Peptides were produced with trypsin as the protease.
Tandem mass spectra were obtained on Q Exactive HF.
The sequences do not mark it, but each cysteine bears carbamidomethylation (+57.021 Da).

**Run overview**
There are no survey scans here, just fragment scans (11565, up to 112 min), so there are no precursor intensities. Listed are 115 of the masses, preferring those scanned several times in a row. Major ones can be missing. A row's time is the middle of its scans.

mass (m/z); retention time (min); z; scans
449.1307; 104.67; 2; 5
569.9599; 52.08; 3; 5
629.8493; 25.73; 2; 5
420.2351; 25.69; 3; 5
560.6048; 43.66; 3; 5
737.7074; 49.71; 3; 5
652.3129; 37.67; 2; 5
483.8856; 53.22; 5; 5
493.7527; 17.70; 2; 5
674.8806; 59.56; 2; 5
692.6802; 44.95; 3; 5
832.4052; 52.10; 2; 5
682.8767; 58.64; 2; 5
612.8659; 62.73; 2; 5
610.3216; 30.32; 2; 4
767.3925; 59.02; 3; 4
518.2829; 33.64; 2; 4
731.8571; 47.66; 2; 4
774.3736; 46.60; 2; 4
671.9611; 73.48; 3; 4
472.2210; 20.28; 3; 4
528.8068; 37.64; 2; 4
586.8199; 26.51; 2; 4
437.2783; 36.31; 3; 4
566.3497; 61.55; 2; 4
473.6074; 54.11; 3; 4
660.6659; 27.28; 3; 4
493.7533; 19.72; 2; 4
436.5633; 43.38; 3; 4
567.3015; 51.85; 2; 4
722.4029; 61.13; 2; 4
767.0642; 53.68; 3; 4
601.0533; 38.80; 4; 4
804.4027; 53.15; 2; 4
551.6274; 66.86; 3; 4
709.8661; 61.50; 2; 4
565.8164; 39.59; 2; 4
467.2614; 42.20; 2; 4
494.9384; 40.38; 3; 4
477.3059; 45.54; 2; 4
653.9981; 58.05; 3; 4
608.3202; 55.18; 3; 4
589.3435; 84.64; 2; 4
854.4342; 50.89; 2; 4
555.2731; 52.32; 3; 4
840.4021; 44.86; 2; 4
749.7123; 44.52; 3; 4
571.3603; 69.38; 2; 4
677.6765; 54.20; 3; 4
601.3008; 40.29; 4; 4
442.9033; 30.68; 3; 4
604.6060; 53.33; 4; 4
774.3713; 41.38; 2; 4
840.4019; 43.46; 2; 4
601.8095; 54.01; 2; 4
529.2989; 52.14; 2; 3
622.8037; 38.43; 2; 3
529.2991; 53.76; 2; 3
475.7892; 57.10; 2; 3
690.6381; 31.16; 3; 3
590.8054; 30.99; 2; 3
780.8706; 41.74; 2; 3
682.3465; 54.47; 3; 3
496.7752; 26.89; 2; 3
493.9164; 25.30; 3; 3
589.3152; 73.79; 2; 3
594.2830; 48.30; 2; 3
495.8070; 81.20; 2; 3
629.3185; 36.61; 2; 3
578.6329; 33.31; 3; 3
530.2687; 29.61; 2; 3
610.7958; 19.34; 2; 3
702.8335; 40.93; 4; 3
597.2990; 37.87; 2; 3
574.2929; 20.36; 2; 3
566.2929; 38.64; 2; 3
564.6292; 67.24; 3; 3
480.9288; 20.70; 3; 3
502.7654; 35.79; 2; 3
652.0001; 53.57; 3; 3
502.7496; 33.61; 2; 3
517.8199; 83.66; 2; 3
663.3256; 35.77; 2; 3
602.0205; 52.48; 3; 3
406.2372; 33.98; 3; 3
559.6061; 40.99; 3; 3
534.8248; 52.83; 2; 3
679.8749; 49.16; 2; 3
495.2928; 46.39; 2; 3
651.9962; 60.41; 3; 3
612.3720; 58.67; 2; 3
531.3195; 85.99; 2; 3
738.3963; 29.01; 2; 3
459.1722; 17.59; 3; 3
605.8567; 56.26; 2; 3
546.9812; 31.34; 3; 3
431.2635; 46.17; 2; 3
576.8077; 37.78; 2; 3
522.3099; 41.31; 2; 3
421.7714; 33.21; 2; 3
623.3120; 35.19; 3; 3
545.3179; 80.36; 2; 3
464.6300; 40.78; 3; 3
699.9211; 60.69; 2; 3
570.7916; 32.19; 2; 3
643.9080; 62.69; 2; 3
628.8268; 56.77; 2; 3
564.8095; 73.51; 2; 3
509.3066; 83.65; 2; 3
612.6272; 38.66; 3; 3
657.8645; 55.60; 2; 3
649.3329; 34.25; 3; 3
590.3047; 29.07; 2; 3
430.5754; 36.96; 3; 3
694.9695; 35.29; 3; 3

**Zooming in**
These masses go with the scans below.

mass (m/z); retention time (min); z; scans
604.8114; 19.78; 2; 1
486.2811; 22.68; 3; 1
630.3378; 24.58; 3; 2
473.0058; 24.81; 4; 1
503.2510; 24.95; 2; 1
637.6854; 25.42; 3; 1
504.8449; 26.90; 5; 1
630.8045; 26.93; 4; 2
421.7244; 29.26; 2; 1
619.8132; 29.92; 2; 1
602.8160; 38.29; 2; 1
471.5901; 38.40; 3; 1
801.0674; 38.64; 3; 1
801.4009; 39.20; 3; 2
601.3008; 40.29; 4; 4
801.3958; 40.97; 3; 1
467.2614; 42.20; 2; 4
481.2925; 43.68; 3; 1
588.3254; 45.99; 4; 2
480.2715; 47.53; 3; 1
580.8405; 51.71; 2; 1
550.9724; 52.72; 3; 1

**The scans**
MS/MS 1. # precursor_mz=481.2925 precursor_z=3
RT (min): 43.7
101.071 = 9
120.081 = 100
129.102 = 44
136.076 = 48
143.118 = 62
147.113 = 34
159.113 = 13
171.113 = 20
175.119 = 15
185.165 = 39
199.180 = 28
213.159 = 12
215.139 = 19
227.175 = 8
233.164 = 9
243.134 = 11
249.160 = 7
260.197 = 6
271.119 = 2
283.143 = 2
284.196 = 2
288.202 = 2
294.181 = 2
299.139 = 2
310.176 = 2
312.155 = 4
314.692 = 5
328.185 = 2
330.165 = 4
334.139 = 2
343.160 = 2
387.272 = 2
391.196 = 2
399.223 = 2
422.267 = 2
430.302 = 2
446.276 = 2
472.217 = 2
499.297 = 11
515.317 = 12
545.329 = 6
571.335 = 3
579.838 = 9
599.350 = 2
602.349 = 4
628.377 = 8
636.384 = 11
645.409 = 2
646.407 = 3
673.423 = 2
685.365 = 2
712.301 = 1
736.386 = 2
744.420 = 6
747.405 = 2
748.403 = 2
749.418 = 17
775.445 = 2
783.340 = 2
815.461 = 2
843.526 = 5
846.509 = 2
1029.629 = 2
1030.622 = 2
What each peak is: 129.102 = y1-H2O, 143.118 = a2, 147.113 = y1, 171.113 = b2, 284.196 = b3, 312.155 = internal LES-H2O, 328.185 = internal DVL, 330.165 = internal LES, 399.223 = internal DVLA, 422.267 = y8^2, 430.302 = y4, 515.317 = y10^2, 545.329 = y5, 579.838 = y11^2, 636.384 = y12^2, 673.423 = y6, 843.526 = y8, 1029.629 = y10
Proposed sequence: AVLESVGIKDVLAK
Probability correct: 0.98
Could also be: none in contention

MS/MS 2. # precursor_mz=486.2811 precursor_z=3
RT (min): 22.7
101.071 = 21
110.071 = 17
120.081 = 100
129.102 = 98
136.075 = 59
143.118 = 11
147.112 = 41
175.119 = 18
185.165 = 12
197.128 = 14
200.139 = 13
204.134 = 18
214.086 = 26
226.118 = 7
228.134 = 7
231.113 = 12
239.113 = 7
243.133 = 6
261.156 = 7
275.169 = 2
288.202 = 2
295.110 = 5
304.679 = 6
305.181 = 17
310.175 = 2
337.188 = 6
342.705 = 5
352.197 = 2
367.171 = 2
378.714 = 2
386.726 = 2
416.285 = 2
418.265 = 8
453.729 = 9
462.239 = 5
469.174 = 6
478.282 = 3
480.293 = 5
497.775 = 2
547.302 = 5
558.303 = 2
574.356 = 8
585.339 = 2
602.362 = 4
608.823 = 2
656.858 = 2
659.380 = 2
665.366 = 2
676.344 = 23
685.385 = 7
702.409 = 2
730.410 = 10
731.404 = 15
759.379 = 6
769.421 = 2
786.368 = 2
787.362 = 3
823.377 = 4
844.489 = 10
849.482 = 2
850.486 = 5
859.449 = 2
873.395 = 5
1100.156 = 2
What each peak is: 101.071 = immonium Q, 110.071 = immonium H, 120.081 = immonium F, 129.102 = y1-H2O, 147.112 = y1, 204.134 = y2, 304.679 = b5^2, 305.181 = y3, 342.705 = y7-H2O^2, 352.197 = internal LTH, 367.171 = internal THQ, 418.265 = y4, 462.239 = b8-NH3^2, 480.293 = b4, 574.356 = y6, 685.385 = y7-NH3, 702.409 = y7, 849.482 = y8
Proposed sequence: KLTHQFQGVLTGK
Probability correct: 0.99
Could also be: none in contention

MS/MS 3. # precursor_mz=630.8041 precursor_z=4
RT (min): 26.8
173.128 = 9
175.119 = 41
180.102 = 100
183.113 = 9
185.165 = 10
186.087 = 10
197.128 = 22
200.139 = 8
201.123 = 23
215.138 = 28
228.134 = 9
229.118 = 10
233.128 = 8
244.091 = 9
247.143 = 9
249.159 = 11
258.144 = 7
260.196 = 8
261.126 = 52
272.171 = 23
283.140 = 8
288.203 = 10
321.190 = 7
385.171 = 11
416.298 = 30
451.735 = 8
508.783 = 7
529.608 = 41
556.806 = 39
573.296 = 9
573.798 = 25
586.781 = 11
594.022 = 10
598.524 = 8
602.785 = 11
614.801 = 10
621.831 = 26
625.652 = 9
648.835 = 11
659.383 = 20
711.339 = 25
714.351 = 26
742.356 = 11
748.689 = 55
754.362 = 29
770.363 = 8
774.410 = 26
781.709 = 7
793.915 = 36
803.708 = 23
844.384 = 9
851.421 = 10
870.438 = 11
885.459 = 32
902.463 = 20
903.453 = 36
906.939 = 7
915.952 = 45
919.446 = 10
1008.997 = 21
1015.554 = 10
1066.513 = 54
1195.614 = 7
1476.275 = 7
What each peak is: 175.119 = y1, 197.128 = b2-CH4SO, 233.128 = a2, 261.126 = b2, 321.190 = y5-H2O^2, 529.608 = y12^3, 614.801 = precursor-CH4SO^4, 659.383 = y5, 711.339 = y17^3, 774.410 = y6, 793.915 = y12^2, 851.421 = y13^2, 903.453 = y7, 906.939 = y14-H2O^2, 915.952 = y14^2, 1008.997 = y16^2, 1066.513 = y8
Proposed sequence: IM[Oxidation]QDSVEDYKTKYEDEINKR
Probability correct: 0.98
Could also be: none in contention

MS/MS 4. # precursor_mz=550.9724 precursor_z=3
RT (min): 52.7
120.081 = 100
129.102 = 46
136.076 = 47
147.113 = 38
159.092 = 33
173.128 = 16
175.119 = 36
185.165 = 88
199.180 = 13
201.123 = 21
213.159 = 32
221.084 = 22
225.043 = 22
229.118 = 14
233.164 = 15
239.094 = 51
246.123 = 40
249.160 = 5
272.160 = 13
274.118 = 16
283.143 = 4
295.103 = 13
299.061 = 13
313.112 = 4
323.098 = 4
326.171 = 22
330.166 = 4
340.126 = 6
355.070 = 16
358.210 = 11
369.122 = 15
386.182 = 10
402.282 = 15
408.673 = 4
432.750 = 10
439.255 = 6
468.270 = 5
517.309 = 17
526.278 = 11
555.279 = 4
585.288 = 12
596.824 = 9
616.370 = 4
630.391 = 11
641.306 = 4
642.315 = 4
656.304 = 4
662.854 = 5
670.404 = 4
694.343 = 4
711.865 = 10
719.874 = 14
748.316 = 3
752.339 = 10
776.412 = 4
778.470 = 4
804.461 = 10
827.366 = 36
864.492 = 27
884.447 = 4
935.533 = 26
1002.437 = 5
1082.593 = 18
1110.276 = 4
What each peak is: 120.081 = immonium F, 175.119 = y1, 185.165 = a2, 213.159 = b2, 402.282 = y3, 432.750 = y7^2, 468.270 = y8^2, 517.309 = y4, 596.824 = y10-H2O^2, 630.391 = y5, 662.854 = y11^2, 719.874 = y12^2, 776.412 = y13^2, 864.492 = y7, 935.533 = y8, 1082.593 = y9
Proposed sequence: VLNNQFASFIDKVR
Probability correct: 0.99
Could also be: none in contention

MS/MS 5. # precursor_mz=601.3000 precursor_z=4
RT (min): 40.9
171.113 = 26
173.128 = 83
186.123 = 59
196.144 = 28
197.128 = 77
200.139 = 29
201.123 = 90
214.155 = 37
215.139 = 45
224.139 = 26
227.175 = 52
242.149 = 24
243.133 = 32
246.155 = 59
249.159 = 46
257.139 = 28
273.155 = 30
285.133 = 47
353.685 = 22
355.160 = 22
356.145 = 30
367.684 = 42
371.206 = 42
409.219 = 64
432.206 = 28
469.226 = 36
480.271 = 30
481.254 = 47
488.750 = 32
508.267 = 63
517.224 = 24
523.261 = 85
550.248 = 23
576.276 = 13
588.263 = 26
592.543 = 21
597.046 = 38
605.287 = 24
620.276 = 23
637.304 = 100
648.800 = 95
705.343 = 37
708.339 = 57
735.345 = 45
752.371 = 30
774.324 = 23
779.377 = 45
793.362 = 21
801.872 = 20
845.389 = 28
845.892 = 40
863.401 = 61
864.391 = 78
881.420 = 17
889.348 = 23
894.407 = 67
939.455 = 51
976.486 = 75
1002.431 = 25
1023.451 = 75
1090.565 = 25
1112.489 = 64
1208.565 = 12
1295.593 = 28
What each peak is: 173.128 = internal IS-CO, 186.123 = internal GK, 201.123 = internal IS, 214.155 = a2, 215.139 = internal Q[Deamidated]L-CO, 224.139 = b2-H2O, 227.175 = internal LI, 242.149 = b2, 243.133 = internal Q[Deamidated]L, 246.155 = y2, 257.139 = internal FH-CO, 273.155 = internal SGK, 285.133 = internal FH, 356.145 = internal PEQ[Deamidated], 367.684 = b6-H2O^2, 371.206 = b3-H2O, 409.219 = y3, 432.206 = b7-H2O^2, 469.226 = internal PEQ[Deamidated]L, 488.750 = b8-H2O^2, 508.267 = b4-H2O, 523.261 = y4, 576.276 = y10^2, 597.046 = precursor-NH3^4, 620.276 = y5-NH3, 637.304 = y5, 708.339 = y6, 735.345 = b6-NH3, 752.371 = b6, 779.377 = y7, 863.401 = b7-H2O, 864.391 = b7-NH3, 881.420 = b7, 894.407 = y8, 976.486 = b8-H2O, 1023.451 = y9, 1090.565 = b9-NH3, 1208.565 = y11, 1295.593 = y12
Proposed sequence: QLFHPEQ[Deamidated]LISGKEDAANNYAR
Probability correct: 0.95
Could also be: none in contention

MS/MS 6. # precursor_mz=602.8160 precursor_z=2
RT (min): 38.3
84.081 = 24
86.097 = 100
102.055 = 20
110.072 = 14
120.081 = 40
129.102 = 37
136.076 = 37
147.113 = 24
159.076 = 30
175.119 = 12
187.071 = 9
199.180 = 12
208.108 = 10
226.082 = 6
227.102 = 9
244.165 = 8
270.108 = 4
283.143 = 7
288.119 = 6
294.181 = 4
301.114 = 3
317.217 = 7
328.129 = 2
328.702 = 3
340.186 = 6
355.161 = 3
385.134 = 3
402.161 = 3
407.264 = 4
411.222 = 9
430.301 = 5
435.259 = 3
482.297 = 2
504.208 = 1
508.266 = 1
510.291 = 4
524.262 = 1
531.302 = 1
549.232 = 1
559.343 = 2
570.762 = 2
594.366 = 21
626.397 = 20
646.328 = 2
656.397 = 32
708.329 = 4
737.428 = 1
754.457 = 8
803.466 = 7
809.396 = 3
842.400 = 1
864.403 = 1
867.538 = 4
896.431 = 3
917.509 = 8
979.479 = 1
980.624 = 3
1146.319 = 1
What each peak is: nothing assigned
Proposed sequence: unidentified

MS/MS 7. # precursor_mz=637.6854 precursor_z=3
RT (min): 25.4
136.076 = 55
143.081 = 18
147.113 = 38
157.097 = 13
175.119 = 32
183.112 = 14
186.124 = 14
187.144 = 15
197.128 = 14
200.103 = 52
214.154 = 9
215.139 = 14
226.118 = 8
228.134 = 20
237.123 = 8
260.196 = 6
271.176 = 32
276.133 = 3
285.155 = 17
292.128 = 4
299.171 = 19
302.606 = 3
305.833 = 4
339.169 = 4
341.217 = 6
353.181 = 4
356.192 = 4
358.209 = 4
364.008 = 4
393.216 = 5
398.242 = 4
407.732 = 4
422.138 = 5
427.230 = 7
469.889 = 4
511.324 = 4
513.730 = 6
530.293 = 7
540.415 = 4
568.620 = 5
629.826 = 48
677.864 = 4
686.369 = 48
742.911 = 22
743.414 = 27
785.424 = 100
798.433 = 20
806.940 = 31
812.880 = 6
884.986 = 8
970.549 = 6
What each peak is: 143.081 = b2, 157.097 = internal GV, 175.119 = y1, 186.124 = internal GK, 200.103 = b3, 228.134 = internal VQ, 271.176 = y2-NH3, 285.155 = internal GVQ, 299.171 = b4, 341.217 = internal VQI, 356.192 = internal AGVQ, 358.209 = y3-NH3, 393.216 = y8^2, 398.242 = internal GVQI, 427.230 = b5, 629.826 = y13^2, 686.369 = y14^2, 742.911 = y15^2, 743.414 = y15^2 iso1, 785.424 = y8, 798.433 = y16-NH3^2, 806.940 = y16^2, 884.986 = y18^2, 970.549 = y10
Proposed sequence: AAGVQILNSSGKPGQGASIR
Probability correct: 0.90
Could also be: none in contention

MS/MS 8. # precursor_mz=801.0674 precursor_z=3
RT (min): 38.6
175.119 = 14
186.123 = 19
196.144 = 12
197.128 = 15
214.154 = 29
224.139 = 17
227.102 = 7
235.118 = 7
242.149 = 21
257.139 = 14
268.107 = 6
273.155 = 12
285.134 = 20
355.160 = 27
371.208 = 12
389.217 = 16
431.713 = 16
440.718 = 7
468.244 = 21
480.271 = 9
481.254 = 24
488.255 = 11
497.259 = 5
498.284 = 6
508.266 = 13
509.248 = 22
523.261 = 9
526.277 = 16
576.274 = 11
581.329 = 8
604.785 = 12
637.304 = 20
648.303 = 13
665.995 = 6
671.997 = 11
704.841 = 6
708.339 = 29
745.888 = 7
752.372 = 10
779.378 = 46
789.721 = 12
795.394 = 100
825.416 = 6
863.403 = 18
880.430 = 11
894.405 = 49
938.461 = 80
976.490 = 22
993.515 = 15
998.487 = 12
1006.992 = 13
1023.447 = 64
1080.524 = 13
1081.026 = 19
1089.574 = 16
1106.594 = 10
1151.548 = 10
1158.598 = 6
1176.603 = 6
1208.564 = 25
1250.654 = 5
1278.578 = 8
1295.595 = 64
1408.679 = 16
Compared with scan 5, this peptide measures about 0.99 Da lighter. The peaks in common include scan 5's y5, y6, y7, y8, y9, y10^2, y11 and y12. Moved by the same mass: scan 5's b7 to 880.430.
What each peak is: 175.119 = y1, 186.123 = internal GK, 214.154 = a2, 224.139 = b2-H2O, 227.102 = internal PE, 235.118 = internal HP, 242.149 = b2, 257.139 = internal FH-CO, 273.155 = internal SGK, 285.134 = internal FH, 355.160 = internal PEQ, 371.208 = b3-H2O, 389.217 = b3, 431.713 = b7-H2O^2, 440.718 = b7^2, 468.244 = internal PEQL, 488.255 = b8-H2O^2, 497.259 = b8^2, 498.284 = a4, 508.266 = b4-H2O, 509.248 = b4-NH3, 523.261 = y4, 526.277 = b4, 576.274 = y10^2, 581.329 = internal PEQLI, 604.785 = y11^2, 637.304 = y5, 648.303 = y12^2, 704.841 = y13^2, 708.339 = y6, 745.888 = b13-NH3^2, 752.372 = b6, 779.378 = y7, 795.394 = precursor-NH3^3, 825.416 = y15^2, 863.403 = b7-NH3, 880.430 = b7, 894.405 = y8, 938.461 = y17^2, 976.490 = b8-NH3, 993.515 = b8, 998.487 = y18-NH3^2, 1006.992 = y18^2, 1023.447 = y9, 1080.524 = y19^2, 1081.026 = y19^2 iso1, 1089.574 = b9-NH3, 1106.594 = b9, 1151.548 = y10, 1176.603 = b10-NH3, 1208.564 = y11, 1250.654 = b11, 1278.578 = y12-NH3, 1295.595 = y12, 1408.679 = y13
Proposed sequence: QLFHPEQLISGKEDAANNYAR
Probability correct: 0.99
Could also be: none in contention

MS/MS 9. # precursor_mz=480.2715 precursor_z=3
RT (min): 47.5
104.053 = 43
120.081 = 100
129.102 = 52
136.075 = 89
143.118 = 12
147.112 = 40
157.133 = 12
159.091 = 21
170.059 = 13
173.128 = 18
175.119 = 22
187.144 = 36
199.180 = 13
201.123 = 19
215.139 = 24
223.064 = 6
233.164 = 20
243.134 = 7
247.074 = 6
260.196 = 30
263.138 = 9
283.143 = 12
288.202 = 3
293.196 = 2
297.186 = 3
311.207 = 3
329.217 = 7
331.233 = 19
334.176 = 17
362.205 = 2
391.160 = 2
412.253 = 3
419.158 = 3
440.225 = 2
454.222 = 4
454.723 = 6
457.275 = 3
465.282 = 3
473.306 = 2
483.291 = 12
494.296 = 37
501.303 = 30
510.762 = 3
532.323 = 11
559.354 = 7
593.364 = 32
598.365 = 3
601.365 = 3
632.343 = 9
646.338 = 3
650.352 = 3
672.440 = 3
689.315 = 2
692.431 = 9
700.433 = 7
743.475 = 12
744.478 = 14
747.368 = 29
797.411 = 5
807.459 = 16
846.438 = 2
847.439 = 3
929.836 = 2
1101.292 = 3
What each peak is: 104.053 = immonium M, 129.102 = y1-H2O, 136.075 = immonium Y, 147.112 = y1, 173.128 = internal TV-CO, 201.123 = internal TV, 247.074 = internal MD, 260.196 = y2, 263.138 = internal VY, 297.186 = y5^2, 311.207 = b3-H2O, 329.217 = b3, 331.233 = y3, 334.176 = internal VYA, 362.205 = internal VVY, 412.253 = b4-H2O, 419.158 = internal TAMD, 473.306 = a5, 483.291 = b5-H2O, 494.296 = y4, 501.303 = b5, 593.364 = y5, 632.343 = b6, 692.431 = y6, 747.368 = b7, 807.459 = y7, 846.438 = b8
Proposed sequence: KTVTAMDVVYALK
Probability correct: 0.99
Could also be: none in contention

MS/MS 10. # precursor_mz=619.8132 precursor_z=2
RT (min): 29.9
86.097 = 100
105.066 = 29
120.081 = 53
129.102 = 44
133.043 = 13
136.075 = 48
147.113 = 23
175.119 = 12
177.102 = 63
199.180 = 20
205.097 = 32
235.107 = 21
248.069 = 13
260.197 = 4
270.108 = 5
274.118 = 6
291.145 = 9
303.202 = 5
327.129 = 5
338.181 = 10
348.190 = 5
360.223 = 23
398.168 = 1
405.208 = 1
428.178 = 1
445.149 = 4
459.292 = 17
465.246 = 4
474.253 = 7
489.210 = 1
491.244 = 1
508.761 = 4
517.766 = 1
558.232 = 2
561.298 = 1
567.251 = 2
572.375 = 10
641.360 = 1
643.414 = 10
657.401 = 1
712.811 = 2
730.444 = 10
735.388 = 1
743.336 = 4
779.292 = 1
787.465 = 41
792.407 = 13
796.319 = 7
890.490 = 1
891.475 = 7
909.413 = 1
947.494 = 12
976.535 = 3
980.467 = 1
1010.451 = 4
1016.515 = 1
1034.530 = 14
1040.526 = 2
What each peak is: 86.097 = immonium L/I, 120.081 = immonium F, 129.102 = y1-H2O, 133.043 = immonium C(cam), 147.113 = y1, 177.102 = a2, 205.097 = b2, 235.107 = internal FS, 248.069 = internal SC, 274.118 = b3-H2O, 303.202 = y3, 360.223 = y4, 459.292 = y5, 465.246 = y10-H2O^2, 474.253 = y10^2, 508.761 = y11-H2O^2, 517.766 = y11^2, 572.375 = y6, 643.414 = y7, 730.444 = y8, 787.465 = y9, 947.494 = y10, 1016.515 = y11-H2O, 1034.530 = y11
Proposed sequence: GFSCGSAIVGGVK
Probability correct: 0.99
Could also be: none in contention

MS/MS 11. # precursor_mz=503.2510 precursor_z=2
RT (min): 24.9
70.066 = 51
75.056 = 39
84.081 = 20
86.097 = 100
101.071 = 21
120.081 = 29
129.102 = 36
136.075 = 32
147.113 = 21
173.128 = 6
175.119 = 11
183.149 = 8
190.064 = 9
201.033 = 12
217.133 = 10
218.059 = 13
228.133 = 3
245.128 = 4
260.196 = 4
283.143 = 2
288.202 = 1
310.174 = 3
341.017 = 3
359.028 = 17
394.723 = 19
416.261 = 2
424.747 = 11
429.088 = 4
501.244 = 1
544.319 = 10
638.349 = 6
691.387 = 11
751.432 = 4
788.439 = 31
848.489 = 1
What each peak is: 70.066 = immonium P, 86.097 = immonium L/I, 101.071 = immonium Q, 120.081 = immonium F, 175.119 = y1, 190.064 = a2, 217.133 = internal PF-CO, 218.059 = b2, 245.128 = internal PF, 288.202 = y2, 394.723 = y6^2, 416.261 = y3, 501.244 = internal PFQQ, 544.319 = y4, 691.387 = y5, 788.439 = y6
Proposed sequence: GCPFQQLR
Probability correct: 0.99
Could also be: none in contention

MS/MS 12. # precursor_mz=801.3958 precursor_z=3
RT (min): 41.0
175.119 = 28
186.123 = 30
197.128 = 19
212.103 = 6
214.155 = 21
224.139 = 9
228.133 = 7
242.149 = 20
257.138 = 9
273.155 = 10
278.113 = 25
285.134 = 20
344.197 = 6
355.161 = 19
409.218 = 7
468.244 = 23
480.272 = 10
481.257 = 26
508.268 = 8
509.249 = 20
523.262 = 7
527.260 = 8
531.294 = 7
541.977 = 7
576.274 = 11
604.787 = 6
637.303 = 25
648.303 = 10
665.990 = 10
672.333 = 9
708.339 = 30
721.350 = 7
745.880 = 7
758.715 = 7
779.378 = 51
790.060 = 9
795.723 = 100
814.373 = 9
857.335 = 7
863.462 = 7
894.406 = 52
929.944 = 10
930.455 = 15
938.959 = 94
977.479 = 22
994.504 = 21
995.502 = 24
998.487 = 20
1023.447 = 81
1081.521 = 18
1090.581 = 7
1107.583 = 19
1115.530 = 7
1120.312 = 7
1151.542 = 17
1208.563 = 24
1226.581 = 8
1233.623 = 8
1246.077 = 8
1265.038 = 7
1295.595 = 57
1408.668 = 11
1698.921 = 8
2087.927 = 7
The same neutral mass as scan 5, at another charge and at about the same time. Shared peaks include scan 5's y5, y6, y7, y8, y9, y10^2, y11 and y12.
What each peak is: 175.119 = y1, 186.123 = internal GK, 214.155 = a2, 224.139 = b2-H2O, 242.149 = b2, 257.138 = internal FH-CO, 273.155 = internal SGK, 278.113 = internal NY, 285.134 = internal FH, 409.218 = y3, 508.268 = b4-H2O, 509.249 = b4-NH3, 523.262 = y4, 576.274 = y10^2, 604.787 = y11^2, 637.303 = y5, 648.303 = y12^2, 708.339 = y6, 745.880 = b13-H2O^2, 779.378 = y7, 795.723 = precursor-NH3^3, 894.406 = y8, 929.944 = y17-H2O^2, 938.959 = y17^2, 977.479 = b8-NH3, 994.504 = b8, 995.502 = b8 iso1, 998.487 = y18-H2O^2, 1023.447 = y9, 1107.583 = b9, 1151.542 = y10, 1208.563 = y11, 1233.623 = b11-H2O, 1295.595 = y12, 1408.668 = y13
Proposed sequence: QLFHPEQ[Deamidated]LISGKEDAANNYAR
Probability correct: 0.90
Could also be: none in contention

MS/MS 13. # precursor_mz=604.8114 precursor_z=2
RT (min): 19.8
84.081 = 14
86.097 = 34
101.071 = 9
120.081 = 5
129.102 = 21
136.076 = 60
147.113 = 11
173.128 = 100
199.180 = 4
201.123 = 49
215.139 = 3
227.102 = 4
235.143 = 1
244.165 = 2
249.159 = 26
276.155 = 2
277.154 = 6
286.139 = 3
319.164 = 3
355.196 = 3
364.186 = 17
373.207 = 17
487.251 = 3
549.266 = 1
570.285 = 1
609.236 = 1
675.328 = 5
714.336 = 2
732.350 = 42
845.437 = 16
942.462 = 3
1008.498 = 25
What each peak is: 84.081 = immonium K-NH3, 86.097 = immonium L/I, 129.102 = y1-H2O, 136.076 = immonium Y, 147.113 = y1, 173.128 = a2, 201.123 = b2, 227.102 = internal PE, 249.159 = internal YI-CO, 276.155 = y2, 277.154 = internal YI, 286.139 = y5-NH3^2, 355.196 = y3-H2O, 364.186 = b3, 373.207 = y3, 487.251 = y4, 570.285 = y5-H2O, 675.328 = y6, 714.336 = y7-H2O, 732.350 = y7, 845.437 = y8, 1008.498 = y9
Proposed sequence: TVYIGSTNPEK
Probability correct: 0.99
Could also be: none in contention

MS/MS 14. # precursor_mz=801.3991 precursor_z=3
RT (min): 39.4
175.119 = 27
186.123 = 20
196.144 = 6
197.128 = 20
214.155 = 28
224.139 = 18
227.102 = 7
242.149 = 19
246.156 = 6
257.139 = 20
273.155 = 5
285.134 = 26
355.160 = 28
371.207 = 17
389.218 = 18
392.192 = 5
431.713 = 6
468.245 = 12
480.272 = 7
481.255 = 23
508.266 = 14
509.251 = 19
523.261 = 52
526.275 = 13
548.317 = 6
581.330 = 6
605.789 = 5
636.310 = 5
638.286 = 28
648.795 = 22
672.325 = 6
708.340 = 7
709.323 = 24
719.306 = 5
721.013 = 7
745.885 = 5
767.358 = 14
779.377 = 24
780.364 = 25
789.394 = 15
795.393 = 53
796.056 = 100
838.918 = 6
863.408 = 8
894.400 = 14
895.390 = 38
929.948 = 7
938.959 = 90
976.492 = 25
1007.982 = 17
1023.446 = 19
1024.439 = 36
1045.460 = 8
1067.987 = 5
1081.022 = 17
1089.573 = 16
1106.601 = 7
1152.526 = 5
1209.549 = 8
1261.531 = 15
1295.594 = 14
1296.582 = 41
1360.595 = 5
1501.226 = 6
The same neutral mass as scan 5, in a different charge state. A modification may sit on another residue here, which would move the fragments between the two sites. The peaks in common include scan 5's b2, y2 and y4.
What each peak is: 175.119 = y1, 186.123 = internal GK, 214.155 = a2, 224.139 = b2-H2O, 227.102 = internal PE, 242.149 = b2, 246.156 = y2, 257.139 = internal FH-CO, 273.155 = internal SGK, 285.134 = internal FH, 355.160 = internal PEQ, 371.207 = b3-H2O, 389.218 = b3, 392.192 = y3-NH3, 431.713 = b7-H2O^2, 468.245 = internal PEQL, 508.266 = b4-H2O, 509.251 = b4-NH3, 523.261 = y4, 526.275 = b4, 581.330 = internal PEQLI, 638.286 = y5, 648.795 = y12^2, 709.323 = y6, 721.013 = y19^3, 745.885 = b13-NH3^2, 780.364 = y7, 795.393 = precursor-H2O^3, 838.918 = b15-NH3^2, 863.408 = b7-NH3, 895.390 = y8, 929.948 = y17-H2O^2, 938.959 = y17^2, 976.492 = b8-NH3, 1024.439 = y9, 1081.022 = y19^2, 1089.573 = b9-NH3, 1106.601 = b9, 1152.526 = y10, 1209.549 = y11, 1296.582 = y12
Proposed sequence: QLFHPEQLISGKEDAAN[Deamidated]NYAR
Probability correct: 0.98
Could also be: none in contention

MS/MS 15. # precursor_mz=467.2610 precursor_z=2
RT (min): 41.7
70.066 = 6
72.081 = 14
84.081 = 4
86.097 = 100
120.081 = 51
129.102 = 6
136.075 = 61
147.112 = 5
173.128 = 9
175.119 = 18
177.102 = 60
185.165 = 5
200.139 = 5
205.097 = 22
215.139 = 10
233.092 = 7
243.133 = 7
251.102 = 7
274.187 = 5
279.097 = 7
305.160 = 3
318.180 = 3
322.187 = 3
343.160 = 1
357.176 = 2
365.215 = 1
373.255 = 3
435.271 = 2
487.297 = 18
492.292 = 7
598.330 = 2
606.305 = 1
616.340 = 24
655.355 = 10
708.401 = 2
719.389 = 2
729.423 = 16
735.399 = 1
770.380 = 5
What each peak is: 72.081 = immonium V, 86.097 = immonium L/I, 120.081 = immonium F, 175.119 = y1, 177.102 = a2, 205.097 = b2, 274.187 = y2, 318.180 = b3, 343.160 = internal GDK[Acetyl], 365.215 = y6^2, 598.330 = y5-H2O, 616.340 = y5, 729.423 = y6
Proposed sequence: FGLGDK[Acetyl]VR
Probability correct: 0.45
Could also be: none in contention

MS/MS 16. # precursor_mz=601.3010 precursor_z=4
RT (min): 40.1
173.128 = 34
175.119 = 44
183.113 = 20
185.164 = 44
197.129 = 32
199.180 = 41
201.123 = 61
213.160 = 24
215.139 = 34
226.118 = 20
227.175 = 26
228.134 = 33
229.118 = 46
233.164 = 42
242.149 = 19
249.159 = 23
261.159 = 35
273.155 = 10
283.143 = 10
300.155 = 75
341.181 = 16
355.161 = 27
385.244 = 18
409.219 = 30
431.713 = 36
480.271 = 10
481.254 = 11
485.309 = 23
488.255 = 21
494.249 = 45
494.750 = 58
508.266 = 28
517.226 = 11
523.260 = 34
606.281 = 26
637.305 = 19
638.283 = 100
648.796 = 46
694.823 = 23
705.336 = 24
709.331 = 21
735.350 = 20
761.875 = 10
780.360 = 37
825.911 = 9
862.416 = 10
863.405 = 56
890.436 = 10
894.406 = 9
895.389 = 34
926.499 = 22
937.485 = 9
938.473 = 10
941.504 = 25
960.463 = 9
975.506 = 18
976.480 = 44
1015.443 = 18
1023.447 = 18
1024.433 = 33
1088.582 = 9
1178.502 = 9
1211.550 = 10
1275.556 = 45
The same neutral mass as scan 14, in a different charge state. Recurring here: that scan's y1, y4, y5, y6, y7, y8, y9 and y12^2.
What each peak is: 173.128 = internal IS-CO, 175.119 = y1, 183.113 = internal IS-H2O, 199.180 = internal LI-CO, 201.123 = internal IS, 227.175 = internal LI, 233.164 = internal LF-CO, 242.149 = b2, 261.159 = internal LF, 273.155 = internal SGK, 355.161 = y6^2, 409.219 = y3, 431.713 = b7-H2O^2, 488.255 = b8-H2O^2, 508.266 = b4-H2O, 523.260 = y4, 638.283 = y5, 648.796 = y12^2, 705.336 = y13^2, 709.331 = y6, 735.350 = b6-NH3, 761.875 = y14^2, 780.360 = y7, 825.911 = y15^2, 862.416 = b7-H2O, 863.405 = b7-NH3, 890.436 = y16^2, 895.389 = y8, 975.506 = b8-H2O, 976.480 = b8-NH3, 1024.433 = y9, 1088.582 = b9-H2O
Proposed sequence: QLFHPEQLISGKEDAAN[Deamidated]NYAR
Probability correct: 0.90
Could also be: QLFHPEQLISGKEDAANN[Deamidated]YAR 0.05
These differ only in where the modification sits.

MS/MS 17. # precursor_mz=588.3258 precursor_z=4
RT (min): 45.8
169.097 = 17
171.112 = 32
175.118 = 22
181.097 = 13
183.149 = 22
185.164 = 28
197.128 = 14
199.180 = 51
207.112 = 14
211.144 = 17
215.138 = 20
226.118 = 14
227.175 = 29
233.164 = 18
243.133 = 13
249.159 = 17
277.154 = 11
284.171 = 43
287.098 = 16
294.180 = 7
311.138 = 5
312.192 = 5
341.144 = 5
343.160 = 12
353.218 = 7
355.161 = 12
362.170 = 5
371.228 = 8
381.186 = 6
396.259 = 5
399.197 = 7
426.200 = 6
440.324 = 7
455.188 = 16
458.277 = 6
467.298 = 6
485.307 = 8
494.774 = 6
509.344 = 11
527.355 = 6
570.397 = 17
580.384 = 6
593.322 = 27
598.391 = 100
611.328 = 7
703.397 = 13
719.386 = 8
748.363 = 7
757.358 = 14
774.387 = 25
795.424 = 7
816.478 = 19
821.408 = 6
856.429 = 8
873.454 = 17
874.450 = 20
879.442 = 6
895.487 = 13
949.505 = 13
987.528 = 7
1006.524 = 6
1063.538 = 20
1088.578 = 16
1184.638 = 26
What each peak is: nothing assigned
Proposed sequence: not identified

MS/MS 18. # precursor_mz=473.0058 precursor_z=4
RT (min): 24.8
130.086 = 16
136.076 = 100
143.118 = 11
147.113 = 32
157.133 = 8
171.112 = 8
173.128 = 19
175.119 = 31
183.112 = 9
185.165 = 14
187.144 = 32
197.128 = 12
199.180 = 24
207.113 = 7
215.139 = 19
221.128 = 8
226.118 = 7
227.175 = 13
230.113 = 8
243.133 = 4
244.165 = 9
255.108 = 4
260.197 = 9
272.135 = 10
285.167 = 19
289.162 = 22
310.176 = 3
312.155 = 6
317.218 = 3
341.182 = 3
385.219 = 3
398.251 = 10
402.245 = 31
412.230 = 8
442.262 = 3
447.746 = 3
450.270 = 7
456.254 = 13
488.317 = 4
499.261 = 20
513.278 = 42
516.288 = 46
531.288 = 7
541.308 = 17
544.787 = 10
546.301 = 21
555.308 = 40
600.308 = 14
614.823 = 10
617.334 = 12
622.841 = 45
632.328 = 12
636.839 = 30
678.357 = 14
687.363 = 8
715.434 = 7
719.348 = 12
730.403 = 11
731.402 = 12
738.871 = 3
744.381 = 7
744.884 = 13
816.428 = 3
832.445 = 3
What each peak is: 136.076 = immonium Y, 175.119 = y1, 215.139 = internal IE-CO, 243.133 = internal IE, 272.135 = y2-NH3, 285.167 = b2, 289.162 = y2, 385.219 = y3-NH3, 398.251 = b3, 402.245 = y3, 447.746 = b7-NH3^2, 456.254 = b7^2, 499.261 = y4-NH3, 513.278 = b4, 516.288 = y4, 546.301 = b9-H2O^2, 555.308 = b9^2, 600.308 = y5-NH3, 617.334 = y5, 632.328 = y10^2, 636.839 = b10^2, 678.357 = b11-H2O^2, 687.363 = b11^2, 744.381 = b12^2
Proposed sequence: R[Methyl]NLDIERPTYTNLNR
Probability correct: 0.85
Could also be: none in contention

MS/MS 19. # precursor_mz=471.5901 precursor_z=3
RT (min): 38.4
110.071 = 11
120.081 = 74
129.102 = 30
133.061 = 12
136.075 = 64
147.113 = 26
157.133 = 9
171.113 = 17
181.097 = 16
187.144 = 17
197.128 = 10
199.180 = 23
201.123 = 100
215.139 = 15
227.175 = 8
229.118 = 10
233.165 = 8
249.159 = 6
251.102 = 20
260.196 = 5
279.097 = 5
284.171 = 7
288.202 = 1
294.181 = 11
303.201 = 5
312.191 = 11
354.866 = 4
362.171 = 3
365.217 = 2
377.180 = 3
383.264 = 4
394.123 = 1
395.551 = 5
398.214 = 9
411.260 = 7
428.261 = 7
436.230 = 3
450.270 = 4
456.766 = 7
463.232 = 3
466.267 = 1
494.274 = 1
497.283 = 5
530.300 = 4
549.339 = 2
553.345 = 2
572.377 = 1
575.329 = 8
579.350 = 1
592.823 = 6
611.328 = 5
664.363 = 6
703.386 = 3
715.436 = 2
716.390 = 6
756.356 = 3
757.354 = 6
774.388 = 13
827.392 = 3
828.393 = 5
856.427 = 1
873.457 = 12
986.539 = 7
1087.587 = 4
What each peak is: 110.071 = immonium H, 129.102 = y1-H2O, 136.075 = immonium Y, 147.113 = y1, 187.144 = internal TI-CO, 197.128 = internal TI-H2O, 201.123 = a2, 215.139 = internal TI, 229.118 = b2, 284.171 = y2, 294.181 = internal LPT-H2O, 312.191 = internal LPT, 377.180 = internal VYN, 395.551 = y10^3, 398.214 = y3, 411.260 = internal PTIV, 497.283 = y4, 592.823 = y10^2, 611.328 = y5, 774.388 = y6, 856.427 = y7-NH3, 873.457 = y7, 986.539 = y8, 1087.587 = y9
Proposed sequence: DLPTIVYNVNHK
Probability correct: 0.99
Could also be: none in contention

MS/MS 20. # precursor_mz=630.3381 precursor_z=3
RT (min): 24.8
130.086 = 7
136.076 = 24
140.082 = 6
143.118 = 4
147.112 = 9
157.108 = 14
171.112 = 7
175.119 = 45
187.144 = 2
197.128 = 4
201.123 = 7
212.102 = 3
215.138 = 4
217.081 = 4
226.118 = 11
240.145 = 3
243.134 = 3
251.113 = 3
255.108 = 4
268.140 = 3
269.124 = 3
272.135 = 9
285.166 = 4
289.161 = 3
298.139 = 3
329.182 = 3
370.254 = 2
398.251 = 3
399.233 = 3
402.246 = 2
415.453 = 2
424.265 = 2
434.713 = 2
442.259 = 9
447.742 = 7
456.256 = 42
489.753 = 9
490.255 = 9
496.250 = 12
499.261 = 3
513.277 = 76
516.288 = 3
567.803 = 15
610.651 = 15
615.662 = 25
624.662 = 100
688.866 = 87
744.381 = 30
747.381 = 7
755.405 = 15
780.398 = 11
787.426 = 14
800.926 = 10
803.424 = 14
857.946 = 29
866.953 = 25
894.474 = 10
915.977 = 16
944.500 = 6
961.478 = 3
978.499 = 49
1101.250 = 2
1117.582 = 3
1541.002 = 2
What each peak is: nothing assigned
Proposed sequence: no reliable match

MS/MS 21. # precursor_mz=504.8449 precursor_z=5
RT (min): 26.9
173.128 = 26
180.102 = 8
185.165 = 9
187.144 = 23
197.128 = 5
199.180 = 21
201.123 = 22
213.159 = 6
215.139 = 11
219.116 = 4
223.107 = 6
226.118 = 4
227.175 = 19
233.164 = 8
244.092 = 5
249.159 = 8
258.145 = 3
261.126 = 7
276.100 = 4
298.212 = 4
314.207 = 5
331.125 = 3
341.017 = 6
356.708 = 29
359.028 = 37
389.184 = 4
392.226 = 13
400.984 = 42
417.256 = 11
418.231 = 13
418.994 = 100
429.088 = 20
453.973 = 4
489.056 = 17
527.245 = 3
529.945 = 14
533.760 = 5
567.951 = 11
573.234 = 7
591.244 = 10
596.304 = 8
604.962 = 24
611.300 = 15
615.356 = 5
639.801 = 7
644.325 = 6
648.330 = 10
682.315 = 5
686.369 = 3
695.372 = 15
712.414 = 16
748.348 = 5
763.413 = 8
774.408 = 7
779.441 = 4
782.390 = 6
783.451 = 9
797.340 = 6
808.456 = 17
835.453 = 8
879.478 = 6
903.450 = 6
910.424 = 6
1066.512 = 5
The same neutral mass as scan 3, at another charge and at about the same time. Recurring here: scan 3's b2, y6, y7 and y8.
What each peak is: 197.128 = b2-CH4SO, 261.126 = b2, 389.184 = b3, 417.256 = y3, 527.245 = b5-CH4SO, 533.760 = y8^2, 567.951 = y13^3, 573.234 = b5-H2O, 591.244 = b5, 648.330 = y10^2, 774.408 = y6, 903.450 = y7, 1066.512 = y8
Proposed sequence: IM[Oxidation]QDSVEDYKTKYEDEINKR
Probability correct: 0.90
Could also be: none in contention

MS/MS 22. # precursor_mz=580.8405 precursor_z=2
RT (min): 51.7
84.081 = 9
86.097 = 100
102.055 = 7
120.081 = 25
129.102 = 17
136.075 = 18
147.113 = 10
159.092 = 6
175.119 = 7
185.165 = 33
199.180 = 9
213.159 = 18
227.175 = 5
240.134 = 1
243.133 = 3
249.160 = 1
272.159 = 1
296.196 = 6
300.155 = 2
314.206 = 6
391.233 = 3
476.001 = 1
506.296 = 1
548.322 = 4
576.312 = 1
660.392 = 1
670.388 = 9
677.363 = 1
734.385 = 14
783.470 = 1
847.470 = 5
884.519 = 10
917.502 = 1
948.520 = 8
What each peak is: 86.097 = immonium L/I, 102.055 = immonium E, 175.119 = y1, 185.165 = a2, 213.159 = b2, 243.133 = internal EI, 272.159 = internal TLG, 296.196 = b3-H2O, 300.155 = internal LGE, 314.206 = b3, 548.322 = y4, 670.388 = y6-CH4SO, 677.363 = y5, 734.385 = y6, 783.470 = y7-CH4SO, 847.470 = y7, 884.519 = y8-CH4SO, 948.520 = y8
Proposed sequence: IVTLGEIM[Oxidation]LR
Probability correct: 0.99
Could also be: none in contention

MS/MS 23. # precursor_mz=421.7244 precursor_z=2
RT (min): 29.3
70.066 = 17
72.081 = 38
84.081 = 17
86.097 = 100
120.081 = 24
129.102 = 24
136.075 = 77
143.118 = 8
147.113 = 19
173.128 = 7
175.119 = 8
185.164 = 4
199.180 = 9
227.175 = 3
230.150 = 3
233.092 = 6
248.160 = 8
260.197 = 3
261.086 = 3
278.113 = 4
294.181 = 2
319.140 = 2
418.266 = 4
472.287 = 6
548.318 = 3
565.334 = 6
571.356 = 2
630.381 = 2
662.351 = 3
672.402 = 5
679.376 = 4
What each peak is: 84.081 = immonium K-NH3, 86.097 = immonium L/I, 120.081 = immonium F, 129.102 = y1-H2O, 136.075 = immonium Y, 147.113 = y1, 230.150 = y2-H2O, 248.160 = y2, 261.086 = b2-NH3, 278.113 = b2, 319.140 = internal NFG, 418.266 = y4, 565.334 = y5, 662.351 = y6-NH3, 679.376 = y6
Proposed sequence: YNFGLTK
Probability correct: 0.99
Could also be: none in contention

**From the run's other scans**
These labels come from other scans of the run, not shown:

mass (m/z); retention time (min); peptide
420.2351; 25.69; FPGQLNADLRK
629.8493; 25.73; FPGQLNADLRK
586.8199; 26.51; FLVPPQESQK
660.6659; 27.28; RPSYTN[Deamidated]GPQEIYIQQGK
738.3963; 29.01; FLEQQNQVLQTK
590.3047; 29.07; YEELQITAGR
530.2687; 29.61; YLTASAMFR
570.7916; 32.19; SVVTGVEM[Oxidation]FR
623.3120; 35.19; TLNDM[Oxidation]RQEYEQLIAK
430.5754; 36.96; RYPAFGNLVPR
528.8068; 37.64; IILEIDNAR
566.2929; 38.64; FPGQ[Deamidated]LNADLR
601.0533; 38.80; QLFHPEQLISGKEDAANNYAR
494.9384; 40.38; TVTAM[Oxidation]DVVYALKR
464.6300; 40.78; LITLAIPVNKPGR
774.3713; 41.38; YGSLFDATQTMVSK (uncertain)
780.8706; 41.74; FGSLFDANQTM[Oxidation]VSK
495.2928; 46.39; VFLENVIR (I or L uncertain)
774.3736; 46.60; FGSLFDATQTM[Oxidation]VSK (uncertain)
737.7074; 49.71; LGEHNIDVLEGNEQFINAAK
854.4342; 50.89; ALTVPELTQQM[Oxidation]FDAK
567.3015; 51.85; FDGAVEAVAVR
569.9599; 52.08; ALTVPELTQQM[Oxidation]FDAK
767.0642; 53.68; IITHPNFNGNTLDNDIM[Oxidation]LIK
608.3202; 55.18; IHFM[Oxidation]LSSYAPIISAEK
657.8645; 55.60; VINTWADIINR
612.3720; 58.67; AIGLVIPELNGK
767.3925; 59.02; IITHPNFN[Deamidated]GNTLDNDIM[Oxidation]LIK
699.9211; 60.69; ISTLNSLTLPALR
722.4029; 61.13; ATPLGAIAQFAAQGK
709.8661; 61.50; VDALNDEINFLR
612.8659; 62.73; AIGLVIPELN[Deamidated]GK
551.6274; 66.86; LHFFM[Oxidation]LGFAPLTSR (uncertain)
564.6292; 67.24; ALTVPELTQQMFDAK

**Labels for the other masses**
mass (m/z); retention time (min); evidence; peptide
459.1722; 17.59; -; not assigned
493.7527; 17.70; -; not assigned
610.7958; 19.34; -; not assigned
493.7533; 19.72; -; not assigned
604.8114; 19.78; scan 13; TVYIGSTNPEK
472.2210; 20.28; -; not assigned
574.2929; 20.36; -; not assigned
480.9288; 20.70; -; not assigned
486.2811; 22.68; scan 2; KLTHQFQGVLTGK
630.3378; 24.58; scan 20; not assigned
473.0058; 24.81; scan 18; R[Methyl]NLDIERPTYTNLNR
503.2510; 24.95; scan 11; GCPFQQLR
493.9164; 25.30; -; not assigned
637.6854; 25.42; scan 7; AAGVQILNSSGKPGQGASIR
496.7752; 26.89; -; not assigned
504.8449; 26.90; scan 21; IM[Oxidation]QDSVEDYKTKYEDEINKR
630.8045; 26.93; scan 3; IM[Oxidation]QDSVEDYKTKYEDEINKR
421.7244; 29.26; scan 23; YNFGLTK
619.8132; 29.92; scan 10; GFSCGSAIVGGVK
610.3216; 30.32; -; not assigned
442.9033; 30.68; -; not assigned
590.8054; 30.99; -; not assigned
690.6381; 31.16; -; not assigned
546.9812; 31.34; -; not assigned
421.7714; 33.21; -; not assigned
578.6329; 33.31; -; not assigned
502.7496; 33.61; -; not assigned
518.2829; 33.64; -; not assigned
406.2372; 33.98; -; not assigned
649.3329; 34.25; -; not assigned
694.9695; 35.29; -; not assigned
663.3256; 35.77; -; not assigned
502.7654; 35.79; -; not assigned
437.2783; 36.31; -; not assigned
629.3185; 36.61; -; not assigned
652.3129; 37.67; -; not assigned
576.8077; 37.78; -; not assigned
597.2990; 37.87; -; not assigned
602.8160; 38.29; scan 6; not assigned
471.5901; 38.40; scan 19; DLPTIVYNVNHK
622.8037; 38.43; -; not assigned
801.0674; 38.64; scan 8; QLFHPEQLISGKEDAANNYAR
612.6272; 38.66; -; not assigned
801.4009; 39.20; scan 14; QLFHPEQLISGKEDAAN[Deamidated]NYAR
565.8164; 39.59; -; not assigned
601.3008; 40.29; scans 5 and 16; QLFHPEQ[Deamidated]LISGKEDAANNYAR
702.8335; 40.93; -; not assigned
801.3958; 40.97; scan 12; QLFHPEQ[Deamidated]LISGKEDAANNYAR
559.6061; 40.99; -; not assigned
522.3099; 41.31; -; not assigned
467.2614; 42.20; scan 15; FGLGDK[Acetyl]VR (only a guess)
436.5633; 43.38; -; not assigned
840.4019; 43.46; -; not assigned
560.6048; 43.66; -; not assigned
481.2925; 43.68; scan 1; AVLESVGIKDVLAK
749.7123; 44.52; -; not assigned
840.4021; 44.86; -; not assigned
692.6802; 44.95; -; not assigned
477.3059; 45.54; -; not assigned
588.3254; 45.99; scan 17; not assigned
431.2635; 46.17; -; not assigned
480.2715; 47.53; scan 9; KTVTAMDVVYALK
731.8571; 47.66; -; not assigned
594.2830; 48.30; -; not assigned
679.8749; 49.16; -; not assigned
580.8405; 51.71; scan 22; IVTLGEIM[Oxidation]LR
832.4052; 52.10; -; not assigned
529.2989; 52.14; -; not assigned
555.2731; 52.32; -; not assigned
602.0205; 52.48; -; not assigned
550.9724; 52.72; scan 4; VLNNQFASFIDKVR
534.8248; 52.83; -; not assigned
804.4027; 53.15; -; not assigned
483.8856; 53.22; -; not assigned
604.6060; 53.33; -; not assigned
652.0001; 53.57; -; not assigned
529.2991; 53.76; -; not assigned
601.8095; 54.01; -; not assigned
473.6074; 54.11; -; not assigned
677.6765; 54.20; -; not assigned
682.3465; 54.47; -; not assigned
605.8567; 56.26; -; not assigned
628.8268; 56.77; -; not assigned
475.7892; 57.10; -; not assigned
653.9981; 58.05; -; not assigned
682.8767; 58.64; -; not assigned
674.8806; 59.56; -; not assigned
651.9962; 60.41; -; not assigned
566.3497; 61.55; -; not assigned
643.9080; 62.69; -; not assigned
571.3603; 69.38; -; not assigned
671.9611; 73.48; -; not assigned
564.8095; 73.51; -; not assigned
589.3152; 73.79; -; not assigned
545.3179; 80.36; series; likely an ethoxylated polymer, one of a series 44.026 Da apart in neutral mass
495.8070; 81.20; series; likely an ethoxylated polymer, one of a series 44.026 Da apart in neutral mass
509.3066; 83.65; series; likely an ethoxylated polymer, one of a series 44.026 Da apart in neutral mass
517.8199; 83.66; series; likely an ethoxylated polymer, one of a series 44.026 Da apart in neutral mass
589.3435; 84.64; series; likely an ethoxylated polymer, one of a series 44.026 Da apart in neutral mass
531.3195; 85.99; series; likely an ethoxylated polymer, one of a series 44.026 Da apart in neutral mass
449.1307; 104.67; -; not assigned